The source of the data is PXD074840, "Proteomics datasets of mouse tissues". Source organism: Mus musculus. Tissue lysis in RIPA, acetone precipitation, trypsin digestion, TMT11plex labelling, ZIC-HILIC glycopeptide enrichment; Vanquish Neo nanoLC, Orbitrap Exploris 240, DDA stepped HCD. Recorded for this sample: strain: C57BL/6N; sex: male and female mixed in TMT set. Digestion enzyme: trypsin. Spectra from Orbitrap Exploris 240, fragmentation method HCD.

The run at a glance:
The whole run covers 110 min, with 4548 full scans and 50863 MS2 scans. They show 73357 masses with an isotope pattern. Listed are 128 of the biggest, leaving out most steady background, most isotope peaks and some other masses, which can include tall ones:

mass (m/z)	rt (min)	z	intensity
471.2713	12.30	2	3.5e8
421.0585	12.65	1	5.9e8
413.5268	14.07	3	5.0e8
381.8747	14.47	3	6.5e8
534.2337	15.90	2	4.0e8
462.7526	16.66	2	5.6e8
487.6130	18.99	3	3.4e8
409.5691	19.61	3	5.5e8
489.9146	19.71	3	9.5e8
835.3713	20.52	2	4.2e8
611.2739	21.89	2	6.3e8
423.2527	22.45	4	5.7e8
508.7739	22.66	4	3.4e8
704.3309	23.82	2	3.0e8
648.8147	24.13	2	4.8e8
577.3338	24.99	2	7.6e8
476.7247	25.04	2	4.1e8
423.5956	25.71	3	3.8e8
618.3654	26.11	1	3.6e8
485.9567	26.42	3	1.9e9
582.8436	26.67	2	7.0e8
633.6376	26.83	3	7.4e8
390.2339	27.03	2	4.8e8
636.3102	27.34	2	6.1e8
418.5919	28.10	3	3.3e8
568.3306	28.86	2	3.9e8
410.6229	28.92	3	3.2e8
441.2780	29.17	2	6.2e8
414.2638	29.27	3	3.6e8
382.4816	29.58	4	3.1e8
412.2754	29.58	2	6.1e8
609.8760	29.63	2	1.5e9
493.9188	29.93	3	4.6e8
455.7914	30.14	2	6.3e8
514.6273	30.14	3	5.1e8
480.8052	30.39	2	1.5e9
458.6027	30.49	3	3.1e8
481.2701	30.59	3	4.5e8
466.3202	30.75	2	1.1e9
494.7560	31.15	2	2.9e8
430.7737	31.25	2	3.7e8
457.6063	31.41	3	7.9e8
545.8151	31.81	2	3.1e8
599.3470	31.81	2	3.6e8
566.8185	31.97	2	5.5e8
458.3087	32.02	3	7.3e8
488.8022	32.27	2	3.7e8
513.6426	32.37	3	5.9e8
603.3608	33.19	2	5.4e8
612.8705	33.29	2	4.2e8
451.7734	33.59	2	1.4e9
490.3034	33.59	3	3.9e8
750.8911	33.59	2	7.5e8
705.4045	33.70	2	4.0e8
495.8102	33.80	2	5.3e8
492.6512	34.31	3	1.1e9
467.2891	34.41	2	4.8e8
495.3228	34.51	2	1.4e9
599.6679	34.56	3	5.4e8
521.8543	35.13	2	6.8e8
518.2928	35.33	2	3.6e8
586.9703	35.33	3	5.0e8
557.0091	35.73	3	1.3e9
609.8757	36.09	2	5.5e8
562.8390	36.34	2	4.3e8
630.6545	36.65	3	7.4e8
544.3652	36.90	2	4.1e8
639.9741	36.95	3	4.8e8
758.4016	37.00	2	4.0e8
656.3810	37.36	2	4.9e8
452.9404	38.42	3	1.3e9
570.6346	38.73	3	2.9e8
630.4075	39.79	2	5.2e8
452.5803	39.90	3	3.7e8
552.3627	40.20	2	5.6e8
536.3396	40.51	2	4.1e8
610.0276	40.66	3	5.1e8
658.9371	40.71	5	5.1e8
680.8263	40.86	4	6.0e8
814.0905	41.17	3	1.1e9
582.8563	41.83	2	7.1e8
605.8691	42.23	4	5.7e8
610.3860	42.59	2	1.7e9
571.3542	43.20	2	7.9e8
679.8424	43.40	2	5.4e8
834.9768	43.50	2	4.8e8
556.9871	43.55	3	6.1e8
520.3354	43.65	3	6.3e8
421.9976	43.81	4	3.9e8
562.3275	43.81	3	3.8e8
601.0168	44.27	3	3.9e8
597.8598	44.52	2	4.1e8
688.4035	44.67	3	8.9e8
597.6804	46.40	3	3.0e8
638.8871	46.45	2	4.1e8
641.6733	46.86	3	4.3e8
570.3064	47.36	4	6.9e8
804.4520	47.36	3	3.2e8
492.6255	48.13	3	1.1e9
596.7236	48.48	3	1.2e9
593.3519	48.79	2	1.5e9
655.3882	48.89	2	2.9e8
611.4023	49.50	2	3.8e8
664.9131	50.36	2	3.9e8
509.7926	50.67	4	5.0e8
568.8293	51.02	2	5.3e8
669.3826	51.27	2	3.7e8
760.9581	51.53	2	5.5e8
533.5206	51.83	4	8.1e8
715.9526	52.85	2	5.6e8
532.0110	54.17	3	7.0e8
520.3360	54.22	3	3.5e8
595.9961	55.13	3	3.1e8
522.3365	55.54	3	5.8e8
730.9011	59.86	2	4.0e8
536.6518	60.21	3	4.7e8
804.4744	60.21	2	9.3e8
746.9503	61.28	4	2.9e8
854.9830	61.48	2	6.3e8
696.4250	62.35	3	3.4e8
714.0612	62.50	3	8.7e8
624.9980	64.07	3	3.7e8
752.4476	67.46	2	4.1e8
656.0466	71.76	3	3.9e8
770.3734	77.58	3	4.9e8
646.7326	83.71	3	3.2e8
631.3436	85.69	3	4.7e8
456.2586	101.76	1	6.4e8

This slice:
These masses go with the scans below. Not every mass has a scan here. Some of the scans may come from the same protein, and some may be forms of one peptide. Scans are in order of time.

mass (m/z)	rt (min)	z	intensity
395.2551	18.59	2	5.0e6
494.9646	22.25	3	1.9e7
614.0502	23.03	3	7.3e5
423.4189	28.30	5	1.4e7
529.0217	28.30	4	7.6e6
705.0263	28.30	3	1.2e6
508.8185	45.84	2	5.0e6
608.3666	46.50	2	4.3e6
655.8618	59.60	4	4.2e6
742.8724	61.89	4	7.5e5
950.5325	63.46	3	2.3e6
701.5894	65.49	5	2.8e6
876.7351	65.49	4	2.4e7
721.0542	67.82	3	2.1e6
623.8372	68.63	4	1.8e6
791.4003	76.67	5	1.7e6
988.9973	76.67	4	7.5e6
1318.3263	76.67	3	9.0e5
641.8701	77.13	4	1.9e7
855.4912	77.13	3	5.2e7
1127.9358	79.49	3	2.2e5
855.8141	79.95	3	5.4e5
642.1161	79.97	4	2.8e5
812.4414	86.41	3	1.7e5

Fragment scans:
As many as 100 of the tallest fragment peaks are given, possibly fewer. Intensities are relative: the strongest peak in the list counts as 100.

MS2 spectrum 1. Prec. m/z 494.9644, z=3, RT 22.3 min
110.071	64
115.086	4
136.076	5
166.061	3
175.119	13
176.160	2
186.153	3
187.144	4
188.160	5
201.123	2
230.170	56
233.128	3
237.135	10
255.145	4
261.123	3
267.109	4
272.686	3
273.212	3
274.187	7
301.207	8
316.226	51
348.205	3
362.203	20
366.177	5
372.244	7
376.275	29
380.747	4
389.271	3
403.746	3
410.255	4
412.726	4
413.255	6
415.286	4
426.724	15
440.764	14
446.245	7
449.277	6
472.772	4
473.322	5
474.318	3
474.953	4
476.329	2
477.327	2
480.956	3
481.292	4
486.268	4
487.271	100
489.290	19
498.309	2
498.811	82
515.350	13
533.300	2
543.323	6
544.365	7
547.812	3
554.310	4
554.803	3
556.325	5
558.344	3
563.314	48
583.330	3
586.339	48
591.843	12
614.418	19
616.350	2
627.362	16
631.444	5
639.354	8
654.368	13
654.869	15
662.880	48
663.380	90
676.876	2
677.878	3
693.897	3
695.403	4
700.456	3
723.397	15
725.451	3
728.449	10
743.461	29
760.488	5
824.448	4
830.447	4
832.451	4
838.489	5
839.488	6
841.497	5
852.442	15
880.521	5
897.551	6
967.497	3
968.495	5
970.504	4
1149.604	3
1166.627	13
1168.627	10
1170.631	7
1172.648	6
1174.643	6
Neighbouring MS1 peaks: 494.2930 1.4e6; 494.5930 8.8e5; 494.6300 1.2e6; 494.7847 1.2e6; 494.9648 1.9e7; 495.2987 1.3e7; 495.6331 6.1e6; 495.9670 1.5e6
Ion assignments: [(110.071, "imm H"), (230.170, "cleaved tag"), (237.135, "int VH"), (267.109, "int HE"), (273.212, "a1"), (301.207, "b1"), (316.226, "y3++"), (362.203, "b5++"), (366.177, "int VHE"), (372.244, "b2"), (376.275, "y1"), (380.747, "y4++"), (426.724, "b6++"), (440.764, "y5-NH3++"), (449.277, "y5++"), (487.271, "b3"), (489.290, "precursor-NH3+++"), (498.811, "y6++"), (515.350, "y2-NH3"), (547.812, "y7-NH3++"), (554.310, "b8++"), (556.325, "y7++"), (558.344, "a4"), (583.330, "y8-NH3++"), (586.339, "b4"), (591.843, "y8++"), (614.418, "y3-NH3"), (631.444, "y3"), (695.403, "a5"), (723.397, "b5"), (743.461, "y4-NH3"), (760.488, "y4"), (824.448, "a6"), (852.442, "b6"), (880.521, "y5-NH3"), (897.551, "y5")]
Best hit: (+229.16)-AADVHEVRK(+229.16) - 0.99
Source protein: Pyruvate kinase PKM (Pkm, P52480)

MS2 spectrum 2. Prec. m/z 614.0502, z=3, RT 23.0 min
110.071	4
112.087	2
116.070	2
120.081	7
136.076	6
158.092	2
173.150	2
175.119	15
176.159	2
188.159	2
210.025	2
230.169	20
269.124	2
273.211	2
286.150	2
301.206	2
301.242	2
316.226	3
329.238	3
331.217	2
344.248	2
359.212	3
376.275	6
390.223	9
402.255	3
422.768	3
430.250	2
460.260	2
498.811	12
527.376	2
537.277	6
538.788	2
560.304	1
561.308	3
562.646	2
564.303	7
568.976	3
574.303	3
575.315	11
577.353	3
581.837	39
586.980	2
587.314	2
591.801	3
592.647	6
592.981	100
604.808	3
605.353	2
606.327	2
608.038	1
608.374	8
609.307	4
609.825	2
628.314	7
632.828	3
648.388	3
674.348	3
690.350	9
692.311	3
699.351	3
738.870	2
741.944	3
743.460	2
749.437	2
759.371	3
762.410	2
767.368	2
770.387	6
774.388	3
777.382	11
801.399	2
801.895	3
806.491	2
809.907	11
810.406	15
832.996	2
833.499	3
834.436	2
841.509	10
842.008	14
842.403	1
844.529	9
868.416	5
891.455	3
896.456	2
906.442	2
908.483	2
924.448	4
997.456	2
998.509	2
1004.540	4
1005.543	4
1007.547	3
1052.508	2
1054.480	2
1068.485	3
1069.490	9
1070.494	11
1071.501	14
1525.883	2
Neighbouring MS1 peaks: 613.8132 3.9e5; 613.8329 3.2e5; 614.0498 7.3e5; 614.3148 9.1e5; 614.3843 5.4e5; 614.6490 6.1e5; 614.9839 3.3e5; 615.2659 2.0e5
Compared with scan 1, the neutral mass is about 357.26 Da heavier. The peaks in common include that scan's y1, y3++ and y6++. Shifted by that mass, divided by the ion's charge: that scan's b3 to 844.529 (b4 here), b6++ to 605.353 (b7++ here).
Ion assignments: [(110.071, "imm H"), (112.087, "imm R-NH3"), (230.169, "cleaved tag"), (316.226, "y3++"), (376.275, "y1"), (422.768, "b4++"), (498.811, "y6++"), (605.353, "b7++"), (608.374, "precursor-NH3+++"), (743.460, "y4-NH3"), (844.529, "b4")]
Best hit: (+229.16)-K(+229.16)AADVHEVRK(+229.16) - 0.90
Source protein: Pyruvate kinase PKM (Pkm, P52480)

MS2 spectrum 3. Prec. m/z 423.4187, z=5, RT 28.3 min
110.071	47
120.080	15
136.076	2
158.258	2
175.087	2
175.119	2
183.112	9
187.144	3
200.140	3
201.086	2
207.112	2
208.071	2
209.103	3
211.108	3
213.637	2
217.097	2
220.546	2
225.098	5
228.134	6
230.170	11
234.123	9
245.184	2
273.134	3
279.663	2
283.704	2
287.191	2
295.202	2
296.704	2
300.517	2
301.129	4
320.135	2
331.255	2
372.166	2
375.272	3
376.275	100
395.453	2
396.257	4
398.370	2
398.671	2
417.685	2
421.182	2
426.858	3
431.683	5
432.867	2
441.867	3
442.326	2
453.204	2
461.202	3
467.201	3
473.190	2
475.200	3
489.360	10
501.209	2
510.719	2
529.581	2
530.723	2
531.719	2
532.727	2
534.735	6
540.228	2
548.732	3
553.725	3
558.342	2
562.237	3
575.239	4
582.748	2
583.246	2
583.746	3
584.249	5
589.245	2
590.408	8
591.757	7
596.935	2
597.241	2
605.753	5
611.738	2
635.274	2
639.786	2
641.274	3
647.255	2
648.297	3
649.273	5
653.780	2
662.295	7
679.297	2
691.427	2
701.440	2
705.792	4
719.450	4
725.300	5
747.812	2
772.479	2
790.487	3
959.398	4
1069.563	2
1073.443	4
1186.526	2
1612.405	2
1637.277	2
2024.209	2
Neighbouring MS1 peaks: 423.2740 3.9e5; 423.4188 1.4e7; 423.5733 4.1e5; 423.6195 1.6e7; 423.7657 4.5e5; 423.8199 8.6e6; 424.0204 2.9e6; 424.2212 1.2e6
Ion assignments: [(110.071, "imm H"), (120.080, "imm F"), (136.076, "imm Y"), (200.140, "a2"), (201.086, "int AE"), (209.103, "int HA"), (211.108, "b2-NH3"), (225.098, "int SH"), (228.134, "b2"), (230.170, "cleaved tag"), (245.184, "y2++"), (273.134, "int YH-CO"), (287.191, "y3-NH3++"), (301.129, "int YH"), (372.166, "int FSH"), (376.275, "y1"), (441.867, "b11+++"), (489.360, "y2"), (501.209, "int EYHA"), (590.408, "y3"), (653.780, "b11-NH3++"), (662.295, "b11++"), (701.440, "y4-H2O"), (719.450, "y4"), (772.479, "y5-H2O"), (790.487, "y5"), (1186.526, "b10")]
Best hit: LNFSHGTHEYHAETIK(+229.16) - 0.90
Source protein: Pyruvate kinase PKM (Pkm, P52480)

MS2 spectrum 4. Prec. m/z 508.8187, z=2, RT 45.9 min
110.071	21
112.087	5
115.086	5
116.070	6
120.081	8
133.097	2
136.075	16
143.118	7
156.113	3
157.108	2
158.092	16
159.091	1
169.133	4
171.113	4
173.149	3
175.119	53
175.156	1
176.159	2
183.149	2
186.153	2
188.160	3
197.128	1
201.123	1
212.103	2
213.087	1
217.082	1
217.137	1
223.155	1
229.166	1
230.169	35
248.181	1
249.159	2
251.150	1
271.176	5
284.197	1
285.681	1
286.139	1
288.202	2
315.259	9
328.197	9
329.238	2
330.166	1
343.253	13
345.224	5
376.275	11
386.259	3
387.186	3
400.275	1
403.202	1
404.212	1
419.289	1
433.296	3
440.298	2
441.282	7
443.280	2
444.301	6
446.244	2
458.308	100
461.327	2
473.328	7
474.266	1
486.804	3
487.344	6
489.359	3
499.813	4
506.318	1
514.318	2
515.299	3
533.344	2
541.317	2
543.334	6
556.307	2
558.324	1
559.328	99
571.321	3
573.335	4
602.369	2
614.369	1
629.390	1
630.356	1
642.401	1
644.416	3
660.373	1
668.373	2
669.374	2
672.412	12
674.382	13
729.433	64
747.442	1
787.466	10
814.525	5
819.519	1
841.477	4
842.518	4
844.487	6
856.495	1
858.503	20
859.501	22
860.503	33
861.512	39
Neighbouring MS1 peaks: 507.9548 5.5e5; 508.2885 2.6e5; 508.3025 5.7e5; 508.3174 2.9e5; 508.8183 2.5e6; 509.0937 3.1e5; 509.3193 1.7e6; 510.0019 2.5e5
Ion assignments: [(112.087, "imm R-NH3"), (143.118, "int IG-CO"), (157.108, "y1-H2O"), (158.092, "y1-NH3"), (171.113, "int IG"), (175.119, "y1"), (217.082, "int TD"), (230.169, "cleaved tag"), (271.176, "y2-NH3"), (284.197, "int IGI"), (286.139, "int DIG"), (288.202, "y2"), (315.259, "a1"), (328.197, "y3-NH3"), (330.166, "int TDI"), (343.253, "b1"), (345.224, "y3"), (387.186, "int TDIG"), (440.298, "y4-H2O"), (441.282, "y4-NH3"), (444.301, "b2"), (458.308, "y4"), (499.813, "precursor-H2O++"), (541.317, "b3-H2O"), (556.307, "y5-NH3"), (559.328, "b3"), (573.335, "y5"), (644.416, "a4"), (672.412, "b4"), (674.382, "y6"), (729.433, "b5"), (814.525, "a6"), (842.518, "b6")]
Best hit: (+229.16)-LTDIGIR - 0.95
Source protein: a variant or close relative of Long-chain specific acyl-CoA dehydrogenase, mitochondrial (Acadl, P51174)

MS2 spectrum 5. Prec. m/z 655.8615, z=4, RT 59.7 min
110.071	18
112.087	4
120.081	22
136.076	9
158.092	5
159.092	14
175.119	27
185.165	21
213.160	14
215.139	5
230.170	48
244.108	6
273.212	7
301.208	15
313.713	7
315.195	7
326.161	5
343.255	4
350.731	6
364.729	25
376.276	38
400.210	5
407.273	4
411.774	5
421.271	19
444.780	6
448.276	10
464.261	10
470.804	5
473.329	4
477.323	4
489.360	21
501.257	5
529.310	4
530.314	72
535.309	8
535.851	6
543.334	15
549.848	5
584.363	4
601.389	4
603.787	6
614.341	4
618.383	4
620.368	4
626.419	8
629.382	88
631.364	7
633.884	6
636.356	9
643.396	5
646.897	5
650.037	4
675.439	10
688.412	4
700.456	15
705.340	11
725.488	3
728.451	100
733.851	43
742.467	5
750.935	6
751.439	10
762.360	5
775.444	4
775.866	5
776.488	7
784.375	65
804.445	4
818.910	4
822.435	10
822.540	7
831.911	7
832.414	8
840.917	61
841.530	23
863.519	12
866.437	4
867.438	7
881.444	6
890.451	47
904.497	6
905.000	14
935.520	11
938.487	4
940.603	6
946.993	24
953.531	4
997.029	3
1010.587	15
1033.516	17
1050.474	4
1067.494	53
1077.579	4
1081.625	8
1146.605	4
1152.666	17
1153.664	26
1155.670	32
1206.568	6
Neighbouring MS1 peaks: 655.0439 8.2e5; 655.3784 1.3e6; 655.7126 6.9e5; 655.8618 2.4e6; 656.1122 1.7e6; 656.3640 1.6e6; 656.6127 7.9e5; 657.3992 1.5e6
Ion assignments: [(112.087, "imm R-NH3"), (120.081, "imm F"), (158.092, "y1-NH3"), (159.092, "imm W"), (175.119, "y1"), (185.165, "int VI-CO"), (213.160, "int VI"), (215.139, "int LT"), (230.170, "cleaved tag"), (244.108, "int GW"), (315.195, "b4++"), (364.729, "b5++"), (400.210, "int GWR"), (421.271, "b6++"), (470.804, "b7++"), (501.257, "int TGWR"), (530.314, "b3"), (601.389, "a4"), (603.787, "y11-NH3++"), (629.382, "b4"), (700.456, "a5"), (705.340, "y12++"), (728.451, "b5"), (733.851, "y13++"), (775.866, "y14-NH3++"), (784.375, "y14++"), (831.911, "y15-H2O++"), (832.414, "y15-H2O++ M+1"), (840.917, "y15++"), (841.530, "b6"), (881.444, "y16-H2O++"), (890.451, "y16++"), (938.487, "y17-NH3++"), (940.603, "b7"), (946.993, "y17++"), (1050.474, "y10-NH3"), (1067.494, "y10"), (1206.568, "y11-NH3")]
Best hit: K(+229.16)GDVVIVLTGWRPGSGFTNTMR - 0.90
Source protein: Pyruvate kinase PKM (Pkm, P52480)

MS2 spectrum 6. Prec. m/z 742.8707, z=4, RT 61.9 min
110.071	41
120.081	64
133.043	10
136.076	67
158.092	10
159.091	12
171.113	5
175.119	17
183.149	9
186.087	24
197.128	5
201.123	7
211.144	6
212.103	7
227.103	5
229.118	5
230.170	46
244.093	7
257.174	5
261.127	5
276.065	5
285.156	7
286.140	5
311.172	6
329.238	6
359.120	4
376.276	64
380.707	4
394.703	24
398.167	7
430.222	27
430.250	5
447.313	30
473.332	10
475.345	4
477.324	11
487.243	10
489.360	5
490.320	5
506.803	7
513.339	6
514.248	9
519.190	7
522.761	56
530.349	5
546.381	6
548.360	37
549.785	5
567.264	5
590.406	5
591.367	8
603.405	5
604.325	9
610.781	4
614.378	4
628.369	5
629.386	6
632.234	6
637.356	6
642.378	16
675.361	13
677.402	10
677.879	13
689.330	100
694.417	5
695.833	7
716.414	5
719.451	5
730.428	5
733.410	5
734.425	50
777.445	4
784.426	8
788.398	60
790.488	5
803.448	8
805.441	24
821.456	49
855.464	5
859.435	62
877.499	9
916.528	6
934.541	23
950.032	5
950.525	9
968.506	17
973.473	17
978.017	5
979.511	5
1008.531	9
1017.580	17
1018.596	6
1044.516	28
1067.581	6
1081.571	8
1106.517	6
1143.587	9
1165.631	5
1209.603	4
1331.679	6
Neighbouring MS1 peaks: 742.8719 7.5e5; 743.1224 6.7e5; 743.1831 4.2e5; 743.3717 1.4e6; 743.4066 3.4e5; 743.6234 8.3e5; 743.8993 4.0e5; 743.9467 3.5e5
Ion assignments: [(133.043, "imm C(cam)"), (230.170, "cleaved tag"), (244.093, "int DGA"), (285.156, "int VAN"), (286.140, "int DVA"), (359.120, "int DGAD"), (376.276, "y1"), (430.250, "b2"), (447.313, "y2"), (530.349, "y3-H2O"), (548.360, "y3"), (677.402, "y4"), (689.330, "b5"), (716.414, "y5-H2O"), (734.425, "y5"), (788.398, "b6"), (803.448, "y6-H2O"), (821.456, "y6"), (859.435, "b7"), (916.528, "y7-H2O"), (934.541, "y7"), (973.473, "b8"), (1017.580, "y8-CH4SO"), (1044.516, "b9"), (1081.571, "y8"), (1143.587, "b10")]
Best hit: (+229.16)-AEGSDVANAVLDGADC(+57.02)IM(+15.99)LSGETAK(+229.16) - 0.99
Source protein: Pyruvate kinase PKM (Pkm, P52480)

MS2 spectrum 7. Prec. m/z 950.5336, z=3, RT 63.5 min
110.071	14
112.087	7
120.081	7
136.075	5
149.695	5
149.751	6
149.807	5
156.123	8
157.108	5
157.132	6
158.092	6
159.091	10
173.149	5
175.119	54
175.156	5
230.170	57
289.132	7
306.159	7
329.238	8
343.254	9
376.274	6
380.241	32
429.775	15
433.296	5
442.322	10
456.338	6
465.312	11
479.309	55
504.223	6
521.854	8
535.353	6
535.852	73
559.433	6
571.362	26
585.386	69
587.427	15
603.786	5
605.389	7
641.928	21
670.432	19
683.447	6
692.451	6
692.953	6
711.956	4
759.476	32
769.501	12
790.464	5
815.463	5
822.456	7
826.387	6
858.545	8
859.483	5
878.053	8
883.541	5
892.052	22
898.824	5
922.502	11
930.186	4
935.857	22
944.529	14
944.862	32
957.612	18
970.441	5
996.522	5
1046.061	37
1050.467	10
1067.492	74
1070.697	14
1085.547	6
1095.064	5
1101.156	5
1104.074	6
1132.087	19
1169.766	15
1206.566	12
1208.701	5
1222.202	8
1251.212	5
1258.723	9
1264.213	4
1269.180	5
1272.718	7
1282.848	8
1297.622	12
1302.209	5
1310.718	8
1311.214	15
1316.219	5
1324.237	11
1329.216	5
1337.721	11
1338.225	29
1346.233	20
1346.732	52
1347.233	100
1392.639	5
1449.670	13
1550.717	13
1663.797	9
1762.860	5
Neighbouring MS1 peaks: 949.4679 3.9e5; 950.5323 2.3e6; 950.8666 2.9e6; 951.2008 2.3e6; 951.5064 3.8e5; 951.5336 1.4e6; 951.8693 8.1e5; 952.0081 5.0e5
Compared with scan 5, this peptide measures about 229.16 Da heavier. Recurring here: scan 5's y1 and y10. Moved by the same mass, divided by the ion's charge: scan 5's b3 to 759.476, b4 to 858.545, b4++ to 429.775, b5 to 957.612, b5++ to 479.309.
Ion assignments: [(112.087, "imm R-NH3"), (120.081, "imm F"), (157.108, "y1-H2O"), (158.092, "y1-NH3"), (159.091, "imm W"), (175.119, "y1"), (230.170, "cleaved tag"), (289.132, "y2-NH3"), (306.159, "y2"), (380.241, "b3++"), (429.775, "b4++"), (479.309, "b5++"), (504.223, "y4-NH3"), (535.852, "b6++"), (559.433, "a1"), (585.386, "b7++"), (587.427, "b1"), (603.786, "y11-NH3++"), (641.928, "b8++"), (683.447, "b9-H2O++"), (692.451, "b9++"), (692.953, "b9++ M+1"), (711.956, "b10-H2O++"), (759.476, "b3"), (826.387, "y7"), (858.545, "b4"), (883.541, "b12-NH3++"), (892.052, "b12++"), (944.529, "precursor-H2O+++"), (944.862, "precursor-NH3+++"), (957.612, "b5"), (970.441, "y9"), (996.522, "y18++"), (1046.061, "y19++"), (1050.467, "y10-NH3"), (1067.492, "y10"), (1070.697, "b6"), (1095.064, "y20-NH3++"), (1132.087, "y21++"), (1169.766, "b7"), (1206.566, "y11-NH3"), (1222.202, "b19++"), (1264.213, "b20-NH3++"), (1272.718, "b20++"), (1282.848, "b8"), (1392.639, "y12-NH3"), (1449.670, "y13-NH3"), (1550.717, "y14-NH3"), (1663.797, "y15-NH3"), (1762.860, "y16-NH3")]
Best hit: (+229.16)-K(+229.16)GDVVIVLTGWRPGSGFTNTMR - 0.99
Source protein: Pyruvate kinase PKM (Pkm, P52480)

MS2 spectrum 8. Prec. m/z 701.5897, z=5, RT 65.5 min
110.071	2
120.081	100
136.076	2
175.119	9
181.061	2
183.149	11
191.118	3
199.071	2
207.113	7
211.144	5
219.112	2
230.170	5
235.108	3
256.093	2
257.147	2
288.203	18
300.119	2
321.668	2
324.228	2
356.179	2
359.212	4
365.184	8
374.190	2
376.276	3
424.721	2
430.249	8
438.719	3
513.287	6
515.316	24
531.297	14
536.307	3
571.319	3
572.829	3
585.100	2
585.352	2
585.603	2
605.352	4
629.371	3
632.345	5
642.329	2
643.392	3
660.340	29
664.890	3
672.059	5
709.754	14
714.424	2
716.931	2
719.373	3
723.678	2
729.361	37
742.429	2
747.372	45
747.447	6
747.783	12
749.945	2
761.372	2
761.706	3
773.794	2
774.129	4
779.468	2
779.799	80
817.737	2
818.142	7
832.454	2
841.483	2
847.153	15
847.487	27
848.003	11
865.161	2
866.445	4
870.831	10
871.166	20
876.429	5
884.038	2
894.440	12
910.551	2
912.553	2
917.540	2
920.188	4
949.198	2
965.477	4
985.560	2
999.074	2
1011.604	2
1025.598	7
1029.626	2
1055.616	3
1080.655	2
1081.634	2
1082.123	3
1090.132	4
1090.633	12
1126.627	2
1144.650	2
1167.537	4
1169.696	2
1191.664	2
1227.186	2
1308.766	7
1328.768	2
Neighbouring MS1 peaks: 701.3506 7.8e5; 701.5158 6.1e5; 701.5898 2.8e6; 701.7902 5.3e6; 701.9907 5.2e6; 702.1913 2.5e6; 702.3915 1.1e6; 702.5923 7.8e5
Ion assignments: [(120.081, "imm F"), (136.076, "imm Y"), (175.119, "y1"), (183.149, "int PI-CO"), (191.118, "int FA-CO"), (207.113, "int SF-CO"), (211.144, "int PI"), (219.112, "int FA"), (230.170, "cleaved tag"), (235.108, "int SF"), (288.203, "y2"), (300.119, "int SDP"), (324.228, "int PIL"), (359.212, "b1"), (430.249, "b2"), (513.287, "b3-H2O"), (515.316, "y7++"), (531.297, "b3"), (571.319, "y5"), (572.829, "y8++"), (629.371, "y9++"), (632.345, "a4"), (642.329, "b4-H2O"), (643.392, "int PILYR"), (660.340, "b4"), (664.890, "y10++"), (672.059, "y16+++"), (709.754, "y17+++"), (714.424, "y11++"), (719.373, "a5"), (729.361, "b5-H2O"), (747.372, "b5"), (747.447, "y18+++"), (747.783, "y18+++ M+1"), (749.945, "y12++"), (779.799, "y19+++"), (818.142, "y20+++"), (847.153, "y21+++"), (847.487, "y21+++ M+1"), (848.003, "y14++"), (866.445, "a6"), (870.831, "y22+++"), (871.166, "y22+++ M+1"), (876.429, "b6-H2O"), (894.440, "b6"), (917.540, "y15-NH3++"), (965.477, "b7"), (999.074, "y16-NH3++"), (1029.626, "y7"), (1055.616, "y17-NH3++"), (1144.650, "y8"), (1167.537, "b9"), (1328.768, "y10")]
Best hit: (+229.16)-EATESFASDPILYRPVAVALDTK(+229.16)GPEIR - 0.99
Source protein: Pyruvate kinase PKM (Pkm, P52480)

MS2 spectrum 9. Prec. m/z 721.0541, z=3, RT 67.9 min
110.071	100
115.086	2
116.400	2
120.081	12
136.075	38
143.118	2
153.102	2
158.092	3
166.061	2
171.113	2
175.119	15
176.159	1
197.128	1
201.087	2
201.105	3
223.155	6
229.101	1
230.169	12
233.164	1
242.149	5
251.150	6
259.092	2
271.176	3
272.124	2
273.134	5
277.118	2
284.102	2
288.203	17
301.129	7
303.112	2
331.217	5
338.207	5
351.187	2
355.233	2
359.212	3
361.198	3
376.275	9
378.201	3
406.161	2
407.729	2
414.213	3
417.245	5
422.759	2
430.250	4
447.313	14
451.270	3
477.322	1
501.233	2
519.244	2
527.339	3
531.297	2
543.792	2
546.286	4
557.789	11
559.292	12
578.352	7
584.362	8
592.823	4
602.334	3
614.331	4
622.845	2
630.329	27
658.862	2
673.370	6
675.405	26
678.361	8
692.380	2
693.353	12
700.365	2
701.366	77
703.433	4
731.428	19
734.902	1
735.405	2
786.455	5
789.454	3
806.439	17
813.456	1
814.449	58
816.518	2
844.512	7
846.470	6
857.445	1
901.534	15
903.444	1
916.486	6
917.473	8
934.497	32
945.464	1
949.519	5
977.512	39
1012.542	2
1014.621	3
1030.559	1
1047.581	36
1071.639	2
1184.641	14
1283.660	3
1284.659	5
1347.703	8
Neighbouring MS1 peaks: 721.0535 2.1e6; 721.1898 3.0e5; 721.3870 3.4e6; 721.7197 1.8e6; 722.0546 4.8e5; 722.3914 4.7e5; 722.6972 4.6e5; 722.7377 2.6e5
Ion assignments: [(110.071, "imm H"), (120.081, "imm F"), (136.075, "imm Y"), (158.092, "y1-NH3"), (175.119, "y1"), (201.087, "int AE"), (223.155, "int HL-CO"), (230.169, "cleaved tag"), (242.149, "int LQ"), (251.150, "int HL"), (259.092, "int EE"), (271.176, "y2-NH3"), (272.124, "int AEA"), (273.134, "int YH-CO"), (277.118, "int FE"), (288.203, "y2"), (301.129, "int YH"), (331.217, "a1"), (355.233, "int LQL"), (359.212, "b1"), (406.161, "int FEE"), (414.213, "int IYH"), (417.245, "y3"), (430.250, "b2"), (519.244, "int LFEE"), (531.297, "a3"), (546.286, "y4"), (557.789, "b8++"), (559.292, "b3"), (592.823, "y9++"), (602.334, "a4"), (614.331, "b9++"), (630.329, "b4"), (673.370, "a5"), (678.361, "b10++"), (693.353, "y5"), (701.366, "b5"), (734.902, "b11++"), (735.405, "b11++ M+1"), (786.455, "a6"), (806.439, "y6"), (814.449, "b6"), (857.445, "y14-H2O++"), (916.486, "y7-H2O"), (917.473, "y7-NH3"), (934.497, "y7"), (949.519, "a7"), (977.512, "b7"), (1030.559, "y8-NH3"), (1047.581, "y8"), (1184.641, "y9"), (1347.703, "y10")]
Best hit: (+229.16)-EAEAAIYHLQLFEELR - 0.99
Source protein: Pyruvate kinase PKM (Pkm, P52480)

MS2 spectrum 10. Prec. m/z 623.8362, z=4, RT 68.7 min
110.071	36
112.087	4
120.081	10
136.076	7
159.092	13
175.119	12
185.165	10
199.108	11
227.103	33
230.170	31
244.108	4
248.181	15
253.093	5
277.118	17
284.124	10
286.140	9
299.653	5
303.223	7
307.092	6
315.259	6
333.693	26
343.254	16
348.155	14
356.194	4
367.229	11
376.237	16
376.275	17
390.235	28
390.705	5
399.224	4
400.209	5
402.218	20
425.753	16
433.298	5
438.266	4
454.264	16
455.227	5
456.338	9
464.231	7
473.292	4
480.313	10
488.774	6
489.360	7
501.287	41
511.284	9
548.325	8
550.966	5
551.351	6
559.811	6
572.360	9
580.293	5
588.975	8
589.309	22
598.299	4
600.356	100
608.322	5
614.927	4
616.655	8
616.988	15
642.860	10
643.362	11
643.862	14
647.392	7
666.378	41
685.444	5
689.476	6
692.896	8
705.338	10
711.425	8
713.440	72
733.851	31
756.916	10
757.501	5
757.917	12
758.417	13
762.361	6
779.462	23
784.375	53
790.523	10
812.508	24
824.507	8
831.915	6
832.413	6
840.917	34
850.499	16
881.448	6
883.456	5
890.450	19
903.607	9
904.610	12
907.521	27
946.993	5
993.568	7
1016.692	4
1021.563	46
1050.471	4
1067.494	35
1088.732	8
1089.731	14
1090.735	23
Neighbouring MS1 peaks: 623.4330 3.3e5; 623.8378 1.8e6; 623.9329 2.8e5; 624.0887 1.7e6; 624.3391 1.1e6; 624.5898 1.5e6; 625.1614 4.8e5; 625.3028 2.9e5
Relative to scan 5, the neutral mass is about 128.10 Da lighter. Shared peaks include that scan's y1, y10, y12++, y13++, y14++, y15++, y16++ and y17++. Moved by the same mass: scan 5's b3 to 402.218 (b2 here), b4 to 501.287 (b3 here), b5 to 600.356 (b4 here), b6 to 713.440 (b5 here), b7 to 812.508 (b6 here).
Ion assignments: [(112.087, "imm R-NH3"), (120.081, "imm F"), (159.092, "imm W"), (175.119, "y1"), (230.170, "cleaved tag"), (400.209, "int GWR"), (402.218, "b2"), (473.292, "a3"), (501.287, "b3"), (572.360, "a4"), (600.356, "b4"), (685.444, "a5"), (705.338, "y12++"), (713.440, "b5"), (733.851, "y13++"), (784.375, "y14++"), (812.508, "b6"), (831.915, "y15-H2O++"), (832.413, "y15-H2O++ M+1"), (840.917, "y15++"), (881.448, "y16-H2O++"), (890.450, "y16++"), (946.993, "y17++"), (1050.471, "y10-NH3"), (1067.494, "y10")]
Best hit: (+229.16)-GDVVIVLTGWRPGSGFTNTMR - 0.99
Source protein: Pyruvate kinase PKM (Pkm, P52480)

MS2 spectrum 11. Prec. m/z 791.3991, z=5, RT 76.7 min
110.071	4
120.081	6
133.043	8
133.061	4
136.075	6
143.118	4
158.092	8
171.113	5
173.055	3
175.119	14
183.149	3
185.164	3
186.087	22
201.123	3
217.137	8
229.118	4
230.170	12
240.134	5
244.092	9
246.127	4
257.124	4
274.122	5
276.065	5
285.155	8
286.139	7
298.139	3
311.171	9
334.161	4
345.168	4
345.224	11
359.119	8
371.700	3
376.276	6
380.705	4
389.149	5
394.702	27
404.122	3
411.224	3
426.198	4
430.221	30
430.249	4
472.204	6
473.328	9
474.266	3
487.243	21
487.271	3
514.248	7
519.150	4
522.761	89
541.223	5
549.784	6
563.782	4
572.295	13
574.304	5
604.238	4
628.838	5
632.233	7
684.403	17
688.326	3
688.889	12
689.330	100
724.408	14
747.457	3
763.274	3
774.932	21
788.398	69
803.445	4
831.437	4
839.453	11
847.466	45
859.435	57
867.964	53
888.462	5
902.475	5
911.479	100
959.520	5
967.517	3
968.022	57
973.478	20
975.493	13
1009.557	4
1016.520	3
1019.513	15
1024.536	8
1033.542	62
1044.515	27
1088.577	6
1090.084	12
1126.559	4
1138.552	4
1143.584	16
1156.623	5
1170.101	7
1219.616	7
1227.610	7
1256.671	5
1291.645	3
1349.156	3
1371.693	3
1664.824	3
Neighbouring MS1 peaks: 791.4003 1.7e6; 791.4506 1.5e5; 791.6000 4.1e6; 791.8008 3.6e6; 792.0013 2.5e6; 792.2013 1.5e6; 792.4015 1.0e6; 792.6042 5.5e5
Compared with scan 6, this peptide measures about 984.51 Da heavier. The peaks in common include scan 6's b2, b5, b6, b7, b8, b9 and b10.
Ion assignments: [(133.043, "imm C(cam)"), (136.075, "imm Y"), (143.118, "int VA-CO"), (158.092, "y1-NH3"), (171.113, "int VA"), (173.055, "int DG"), (175.119, "y1"), (186.087, "int AN"), (201.123, "int LS"), (229.118, "int LD"), (230.170, "cleaved tag"), (244.092, "int DGA"), (246.127, "int C(+57.02)I-CO"), (257.124, "int ANA"), (274.122, "int C(+57.02)I"), (276.065, "int DC(+57.02)"), (285.155, "int VAN"), (286.139, "int DVA"), (345.224, "y3"), (359.119, "int DGAD"), (389.149, "int DC(+57.02)I"), (404.122, "int GADC(+57.02)"), (411.224, "int PLEA"), (430.249, "b2"), (474.266, "y4"), (487.271, "b3"), (574.304, "b4"), (684.403, "y6"), (688.889, "y10++"), (689.330, "b5"), (724.408, "y11++"), (774.932, "y12++"), (788.398, "b6"), (831.437, "a7"), (839.453, "y13++"), (847.466, "y7"), (859.435, "b7"), (867.964, "y14++"), (902.475, "y15-H2O++"), (911.479, "y15++"), (968.022, "y16++"), (973.478, "b8"), (1016.520, "a9"), (1019.513, "y9"), (1024.536, "y17-H2O++"), (1033.542, "y17++"), (1044.515, "b9"), (1090.084, "y18++"), (1126.559, "b10-NH3"), (1143.584, "b10"), (1170.101, "y19++"), (1227.610, "y20++"), (1256.671, "b11"), (1291.645, "y22++"), (1349.156, "y23++"), (1371.693, "b12")]
Best hit: (+229.16)-AEGSDVANAVLDGADC(+57.02)IMLSGETAK(+229.16)GDYPLEAVR - 0.99
Source protein: Pyruvate kinase PKM (Pkm, P52480)

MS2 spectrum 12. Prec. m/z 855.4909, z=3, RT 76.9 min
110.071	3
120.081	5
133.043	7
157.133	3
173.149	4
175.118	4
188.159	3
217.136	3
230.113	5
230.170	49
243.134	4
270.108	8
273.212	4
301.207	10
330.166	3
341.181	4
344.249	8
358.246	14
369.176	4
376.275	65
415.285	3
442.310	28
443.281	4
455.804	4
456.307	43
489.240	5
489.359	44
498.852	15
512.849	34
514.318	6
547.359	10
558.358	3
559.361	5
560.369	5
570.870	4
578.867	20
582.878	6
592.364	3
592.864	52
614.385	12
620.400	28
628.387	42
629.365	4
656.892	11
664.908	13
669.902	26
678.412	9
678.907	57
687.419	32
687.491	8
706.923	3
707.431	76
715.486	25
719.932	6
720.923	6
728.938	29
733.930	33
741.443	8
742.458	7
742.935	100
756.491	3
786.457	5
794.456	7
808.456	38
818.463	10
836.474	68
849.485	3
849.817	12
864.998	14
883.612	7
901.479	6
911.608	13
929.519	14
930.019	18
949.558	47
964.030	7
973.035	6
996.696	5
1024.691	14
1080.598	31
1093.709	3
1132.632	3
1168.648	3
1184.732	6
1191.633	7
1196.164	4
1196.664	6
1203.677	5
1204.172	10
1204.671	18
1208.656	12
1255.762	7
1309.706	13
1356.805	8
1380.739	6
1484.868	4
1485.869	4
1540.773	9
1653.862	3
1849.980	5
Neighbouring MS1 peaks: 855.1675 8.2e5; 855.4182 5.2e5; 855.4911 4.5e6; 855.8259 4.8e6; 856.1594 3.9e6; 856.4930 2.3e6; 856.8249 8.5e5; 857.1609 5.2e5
Ion assignments: [(133.043, "imm C(cam)"), (230.113, "int TQ"), (230.170, "cleaved tag"), (243.134, "int LE"), (273.212, "a1"), (301.207, "b1"), (330.166, "int LES"), (358.246, "b3++"), (376.275, "y1"), (415.285, "int GK(+229.16)"), (456.307, "b5++"), (489.359, "y2"), (512.849, "b6++"), (592.864, "b7++"), (620.400, "y3"), (628.387, "b8++"), (669.902, "b9-H2O++"), (678.907, "b9++"), (687.491, "a3"), (707.431, "y4"), (715.486, "b3"), (733.930, "b10-H2O++"), (742.935, "b10++"), (808.456, "b11++"), (818.463, "y5-H2O"), (836.474, "y5"), (849.485, "precursor-H2O+++"), (849.817, "precursor-NH3+++"), (864.998, "b12++"), (883.612, "a5"), (911.608, "b5"), (929.519, "b13++"), (930.019, "b13++ M+1"), (949.558, "y6"), (964.030, "b14-H2O++"), (973.035, "b14++"), (996.696, "a6"), (1024.691, "b6"), (1080.598, "y7"), (1132.632, "y16++"), (1184.732, "b7"), (1191.633, "y8-NH3"), (1208.656, "y8"), (1255.762, "b8"), (1309.706, "y9"), (1356.805, "b9"), (1380.739, "y10"), (1484.868, "b10"), (1485.869, "b10 M+1"), (1540.773, "y11"), (1653.862, "y12"), (1849.980, "y14")]
Best hit: (+229.16)-AGK(+229.16)PVIC(+57.02)ATQMLESMIK(+229.16) - 0.99
Source protein: Pyruvate kinase PKM (Pkm, P52480)
Further peaks fit a co-eluting peptide: (+229.16)-AAAANLC(+57.02)PGDVILAIDGFGTESMTHADAQDR (4+), giving y1 175.118, b3 443.281, y4 489.240, b4 514.318, b6 741.443, b7 901.479

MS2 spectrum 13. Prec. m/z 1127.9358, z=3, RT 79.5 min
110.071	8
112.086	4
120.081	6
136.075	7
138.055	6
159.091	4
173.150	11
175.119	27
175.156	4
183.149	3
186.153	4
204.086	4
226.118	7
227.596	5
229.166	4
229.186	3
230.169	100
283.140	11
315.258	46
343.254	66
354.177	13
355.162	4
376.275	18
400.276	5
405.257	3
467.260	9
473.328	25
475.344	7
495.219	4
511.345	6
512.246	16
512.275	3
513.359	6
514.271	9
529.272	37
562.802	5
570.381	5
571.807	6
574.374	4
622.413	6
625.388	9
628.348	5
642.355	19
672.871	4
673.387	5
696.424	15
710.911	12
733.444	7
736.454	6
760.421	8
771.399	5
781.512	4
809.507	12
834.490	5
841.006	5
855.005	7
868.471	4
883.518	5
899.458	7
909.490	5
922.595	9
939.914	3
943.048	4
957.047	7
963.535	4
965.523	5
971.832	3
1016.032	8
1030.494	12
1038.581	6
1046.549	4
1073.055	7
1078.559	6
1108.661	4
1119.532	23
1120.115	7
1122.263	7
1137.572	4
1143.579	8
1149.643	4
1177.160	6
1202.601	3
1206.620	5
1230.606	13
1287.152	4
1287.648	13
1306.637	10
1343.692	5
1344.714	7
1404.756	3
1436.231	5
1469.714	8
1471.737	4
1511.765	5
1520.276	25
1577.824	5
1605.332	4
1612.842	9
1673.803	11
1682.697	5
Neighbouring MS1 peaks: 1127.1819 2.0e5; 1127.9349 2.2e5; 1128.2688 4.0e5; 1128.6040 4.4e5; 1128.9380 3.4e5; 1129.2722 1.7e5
Ion assignments: [(112.086, "imm R-NH3"), (120.081, "imm F"), (136.075, "imm Y"), (175.119, "y1"), (226.118, "int PQ"), (230.169, "cleaved tag"), (283.140, "int PAN"), (315.258, "a1"), (343.254, "b1"), (354.177, "int PANA"), (355.162, "int PQE"), (467.260, "int PANAL"), (511.345, "b3"), (512.246, "y4-NH3"), (529.272, "y4"), (625.388, "b4"), (642.355, "y5"), (696.424, "b5"), (771.399, "y6"), (781.512, "a6"), (809.507, "b6"), (855.005, "b12++"), (883.518, "b13++"), (899.458, "y7"), (922.595, "b7"), (957.047, "b14++"), (1016.032, "y14++"), (1030.494, "y8"), (1038.581, "b15++"), (1073.055, "y15++"), (1108.661, "b9"), (1120.115, "b16++"), (1122.263, "precursor-NH3+++"), (1137.572, "y16++"), (1143.579, "y9"), (1230.606, "y18++"), (1287.152, "y19++"), (1306.637, "y10"), (1343.692, "y20++"), (1436.231, "y22++"), (1469.714, "y11"), (1471.737, "y23++"), (1511.765, "y24-NH3++"), (1520.276, "y24++"), (1673.803, "y13")]
Best hit: (+229.16)-LPANALLGEENK(+229.16)GFYYLMQELPQER - 0.99
Source protein: Long-chain specific acyl-CoA dehydrogenase, mitochondrial (Acadl, P51174)

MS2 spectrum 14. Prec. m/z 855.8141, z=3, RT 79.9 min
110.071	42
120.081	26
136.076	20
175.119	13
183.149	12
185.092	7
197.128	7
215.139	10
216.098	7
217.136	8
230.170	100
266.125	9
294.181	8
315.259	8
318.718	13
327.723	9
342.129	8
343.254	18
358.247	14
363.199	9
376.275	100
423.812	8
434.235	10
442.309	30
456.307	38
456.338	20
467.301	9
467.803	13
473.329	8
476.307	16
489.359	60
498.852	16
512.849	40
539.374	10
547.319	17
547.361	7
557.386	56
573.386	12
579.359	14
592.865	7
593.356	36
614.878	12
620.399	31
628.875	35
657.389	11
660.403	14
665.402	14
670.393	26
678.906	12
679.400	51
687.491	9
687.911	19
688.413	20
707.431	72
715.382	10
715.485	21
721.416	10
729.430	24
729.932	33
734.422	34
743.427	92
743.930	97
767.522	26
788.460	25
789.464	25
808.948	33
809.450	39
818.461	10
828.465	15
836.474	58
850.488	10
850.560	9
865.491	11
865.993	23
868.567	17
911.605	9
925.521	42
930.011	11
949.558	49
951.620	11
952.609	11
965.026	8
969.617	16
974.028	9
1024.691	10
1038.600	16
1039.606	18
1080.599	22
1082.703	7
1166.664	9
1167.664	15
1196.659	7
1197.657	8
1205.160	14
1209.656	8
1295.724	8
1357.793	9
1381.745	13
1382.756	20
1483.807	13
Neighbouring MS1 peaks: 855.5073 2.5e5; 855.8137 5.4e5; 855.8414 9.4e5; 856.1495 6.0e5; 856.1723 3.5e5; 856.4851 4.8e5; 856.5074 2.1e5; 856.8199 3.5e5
Ion assignments: [(230.170, "cleaved tag"), (358.247, "b3++"), (376.275, "y1"), (456.307, "b5++"), (489.359, "y2"), (512.849, "b6++"), (592.865, "b7++"), (620.399, "y3"), (670.393, "b9-NH3++"), (678.906, "b9++"), (687.491, "a3"), (707.431, "y4"), (715.485, "b3"), (734.422, "b10-H2O++"), (743.427, "b10++"), (743.930, "b10++ M+1"), (808.948, "b11++"), (809.450, "b11++ M+1"), (818.461, "y5-H2O"), (836.474, "y5"), (865.491, "b12++"), (865.993, "b12++ M+1"), (911.605, "b5"), (930.011, "b13++"), (949.558, "y6"), (1024.691, "b6"), (1080.599, "y7")]
Best hit: (+229.16)-AGK(+229.16)PVIC(+57.02)ATQ(+0.98)MLESMIK(+229.16) - 0.35; alternatively something unlisted - 0.65
Source protein: Pyruvate kinase PKM (Pkm, P52480), if the peptide is right

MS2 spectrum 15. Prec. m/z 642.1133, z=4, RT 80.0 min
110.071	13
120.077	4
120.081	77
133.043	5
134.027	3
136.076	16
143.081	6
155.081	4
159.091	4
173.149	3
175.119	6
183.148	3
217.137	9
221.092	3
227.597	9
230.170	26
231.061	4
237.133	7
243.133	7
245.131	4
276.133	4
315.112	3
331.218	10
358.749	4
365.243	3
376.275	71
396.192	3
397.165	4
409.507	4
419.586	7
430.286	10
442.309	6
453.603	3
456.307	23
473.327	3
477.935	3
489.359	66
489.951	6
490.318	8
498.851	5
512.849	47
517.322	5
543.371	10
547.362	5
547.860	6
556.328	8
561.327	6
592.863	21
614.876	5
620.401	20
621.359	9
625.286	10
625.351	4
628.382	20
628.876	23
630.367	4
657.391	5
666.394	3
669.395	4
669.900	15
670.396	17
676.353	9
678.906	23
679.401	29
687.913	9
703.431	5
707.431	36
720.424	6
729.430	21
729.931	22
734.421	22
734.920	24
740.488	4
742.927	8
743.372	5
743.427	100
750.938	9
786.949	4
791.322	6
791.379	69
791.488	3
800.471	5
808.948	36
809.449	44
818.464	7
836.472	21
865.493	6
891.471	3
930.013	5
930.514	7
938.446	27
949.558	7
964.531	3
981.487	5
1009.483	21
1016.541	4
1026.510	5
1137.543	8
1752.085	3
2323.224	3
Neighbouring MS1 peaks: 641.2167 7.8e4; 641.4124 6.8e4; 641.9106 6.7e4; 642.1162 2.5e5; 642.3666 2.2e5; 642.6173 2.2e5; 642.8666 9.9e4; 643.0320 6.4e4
Compared with scan 12, this peptide measures about 0.97 Da heavier. Shared peaks include scan 12's b8++, b9++, y1, y2, y3, y4, y5 and y6. Shifted by that mass, divided by the ion's charge: that scan's b10++ to 743.427, b11++ to 808.948, b12++ to 865.493, b13++ to 930.013.
Ion assignments: [(133.043, "imm C(cam)"), (217.137, "int ML-CO"), (230.170, "cleaved tag"), (243.133, "int LE"), (245.131, "int ML"), (376.275, "y1"), (456.307, "b5++"), (489.359, "y2"), (512.849, "b6++"), (592.863, "b7++"), (620.401, "y3"), (628.382, "b8++"), (669.900, "b9-H2O++"), (670.396, "b9-NH3++"), (678.906, "b9++"), (707.431, "y4"), (734.421, "b10-H2O++"), (734.920, "b10-NH3++"), (743.427, "b10++"), (808.948, "b11++"), (809.449, "b11++ M+1"), (818.464, "y5-H2O"), (836.472, "y5"), (865.493, "b12++"), (930.013, "b13++"), (930.514, "b13++ M+1"), (949.558, "y6")]
Best hit: (+229.16)-AGK(+229.16)PVIC(+57.02)ATQ(+0.98)MLESMIK(+229.16) - 0.95
Source protein: Pyruvate kinase PKM (Pkm, P52480)

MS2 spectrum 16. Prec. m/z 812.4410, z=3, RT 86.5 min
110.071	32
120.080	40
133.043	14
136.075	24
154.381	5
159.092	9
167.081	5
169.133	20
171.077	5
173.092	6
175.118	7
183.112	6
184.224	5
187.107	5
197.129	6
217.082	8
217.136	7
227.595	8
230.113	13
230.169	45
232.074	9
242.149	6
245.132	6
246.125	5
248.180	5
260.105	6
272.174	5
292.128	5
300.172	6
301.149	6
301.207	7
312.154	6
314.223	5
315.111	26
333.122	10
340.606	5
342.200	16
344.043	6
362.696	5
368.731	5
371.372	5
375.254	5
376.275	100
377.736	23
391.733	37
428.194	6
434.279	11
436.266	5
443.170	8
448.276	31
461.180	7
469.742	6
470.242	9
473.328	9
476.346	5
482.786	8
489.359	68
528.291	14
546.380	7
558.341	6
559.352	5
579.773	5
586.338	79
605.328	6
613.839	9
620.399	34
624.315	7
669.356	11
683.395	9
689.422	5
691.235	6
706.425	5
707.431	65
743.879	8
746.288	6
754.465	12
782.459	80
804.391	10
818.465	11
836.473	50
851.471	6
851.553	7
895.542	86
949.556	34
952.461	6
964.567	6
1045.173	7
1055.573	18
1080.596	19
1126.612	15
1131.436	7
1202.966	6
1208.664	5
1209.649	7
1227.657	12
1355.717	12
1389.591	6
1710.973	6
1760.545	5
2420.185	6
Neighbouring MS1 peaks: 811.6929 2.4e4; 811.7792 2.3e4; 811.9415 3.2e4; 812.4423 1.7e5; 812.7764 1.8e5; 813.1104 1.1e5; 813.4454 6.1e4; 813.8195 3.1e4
Relative to scan 12, the neutral mass is about 129.15 Da lighter. Shared peaks include that scan's y1, y2, y3, y4, y5, y6, y7 and y8. Shifted by that mass, divided by the ion's charge: scan 12's b3 to 586.338, b5 to 782.459, b5++ to 391.733, b6 to 895.542, b6++ to 448.276.
Ion assignments: [(133.043, "imm C(cam)"), (169.133, "int PV-CO"), (173.092, "int AT"), (197.129, "int PV"), (217.082, "int ES"), (217.136, "int ML-CO"), (230.113, "int TQ"), (230.169, "cleaved tag"), (232.074, "int C(+57.02)A"), (245.132, "int ML"), (260.105, "int QM"), (301.149, "int ATQ"), (301.207, "b1"), (315.111, "int C(+57.02)AT-H2O"), (333.122, "int C(+57.02)AT"), (342.200, "b4++"), (376.275, "y1"), (391.733, "b5++"), (448.276, "b6++"), (461.180, "int C(+57.02)ATQ"), (470.242, "int PVIC(+57.02)"), (489.359, "y2"), (528.291, "b7++"), (558.341, "a3"), (586.338, "b3"), (605.328, "b9-H2O++"), (620.399, "y3"), (669.356, "b10-H2O++"), (683.395, "b4"), (689.422, "y4-H2O"), (707.431, "y4"), (743.879, "b11++"), (754.465, "a5"), (782.459, "b5"), (818.465, "y5-H2O"), (836.473, "y5"), (895.542, "b6"), (949.556, "y6"), (1055.573, "b7"), (1080.596, "y7"), (1126.612, "b8"), (1208.664, "y8"), (1209.649, "b9-H2O"), (1227.657, "b9"), (1355.717, "b10")]
Best hit: (+229.16)-AGK(+100.02)PVIC(+57.02)ATQMLESMIK(+229.16) - 0.90
Source protein: Pyruvate kinase PKM (Pkm, P52480)

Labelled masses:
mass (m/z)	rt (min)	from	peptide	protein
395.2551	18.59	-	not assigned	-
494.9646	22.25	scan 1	(+229.16)-AADVHEVRK(+229.16)	Pkm
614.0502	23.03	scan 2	(+229.16)-K(+229.16)AADVHEVRK(+229.16)	Pkm
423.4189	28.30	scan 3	LNFSHGTHEYHAETIK(+229.16)	Pkm
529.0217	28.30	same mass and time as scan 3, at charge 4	LNFSHGTHEYHAETIK(+229.16)	Pkm
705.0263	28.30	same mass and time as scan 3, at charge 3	LNFSHGTHEYHAETIK(+229.16)	Pkm
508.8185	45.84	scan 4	(+229.16)-LTDIGIR	a variant or close relative of Acadl
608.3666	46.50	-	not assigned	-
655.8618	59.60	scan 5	K(+229.16)GDVVIVLTGWRPGSGFTNTMR	Pkm
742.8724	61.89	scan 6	(+229.16)-AEGSDVANAVLDGADC(+57.02)IM(+15.99)LSGETAK(+229.16)	Pkm
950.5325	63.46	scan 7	(+229.16)-K(+229.16)GDVVIVLTGWRPGSGFTNTMR	Pkm
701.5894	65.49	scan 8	(+229.16)-EATESFASDPILYRPVAVALDTK(+229.16)GPEIR	Pkm
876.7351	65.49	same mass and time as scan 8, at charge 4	(+229.16)-EATESFASDPILYRPVAVALDTK(+229.16)GPEIR	Pkm
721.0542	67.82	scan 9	(+229.16)-EAEAAIYHLQLFEELR	Pkm
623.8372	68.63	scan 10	(+229.16)-GDVVIVLTGWRPGSGFTNTMR	Pkm
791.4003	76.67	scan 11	(+229.16)-AEGSDVANAVLDGADC(+57.02)IMLSGETAK(+229.16)GDYPLEAVR	Pkm
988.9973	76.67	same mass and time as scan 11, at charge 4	(+229.16)-AEGSDVANAVLDGADC(+57.02)IMLSGETAK(+229.16)GDYPLEAVR	Pkm
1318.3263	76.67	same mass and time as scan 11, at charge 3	(+229.16)-AEGSDVANAVLDGADC(+57.02)IMLSGETAK(+229.16)GDYPLEAVR	Pkm
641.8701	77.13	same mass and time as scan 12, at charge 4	(+229.16)-AGK(+229.16)PVIC(+57.02)ATQMLESMIK(+229.16)	Pkm
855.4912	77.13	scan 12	(+229.16)-AGK(+229.16)PVIC(+57.02)ATQMLESMIK(+229.16)	Pkm
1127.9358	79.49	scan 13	(+229.16)-LPANALLGEENK(+229.16)GFYYLMQELPQER	Acadl
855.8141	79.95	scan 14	(+229.16)-AGK(+229.16)PVIC(+57.02)ATQ(+0.98)MLESMIK(+229.16) (only a guess)	Pkm, if the peptide is right
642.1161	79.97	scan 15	(+229.16)-AGK(+229.16)PVIC(+57.02)ATQ(+0.98)MLESMIK(+229.16)	Pkm
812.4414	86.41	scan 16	(+229.16)-AGK(+100.02)PVIC(+57.02)ATQMLESMIK(+229.16)	Pkm

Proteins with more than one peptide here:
- Scans 1, 2, 3, 5, 6, 7, 8, 9, 10, 11, 12, 15 and 16: 10 peptides of Pyruvate kinase PKM (Pkm, P52480). These scans cover residues 74-89, 93-120, 247-256, 320-336, 343-376, 384-399 and 505-526 of its 531 residues. Scan 14 may belong here too.
- Scans 4 and 13: 2 peptides of Long-chain specific acyl-CoA dehydrogenase, mitochondrial (Acadl, P51174) or of its close relatives.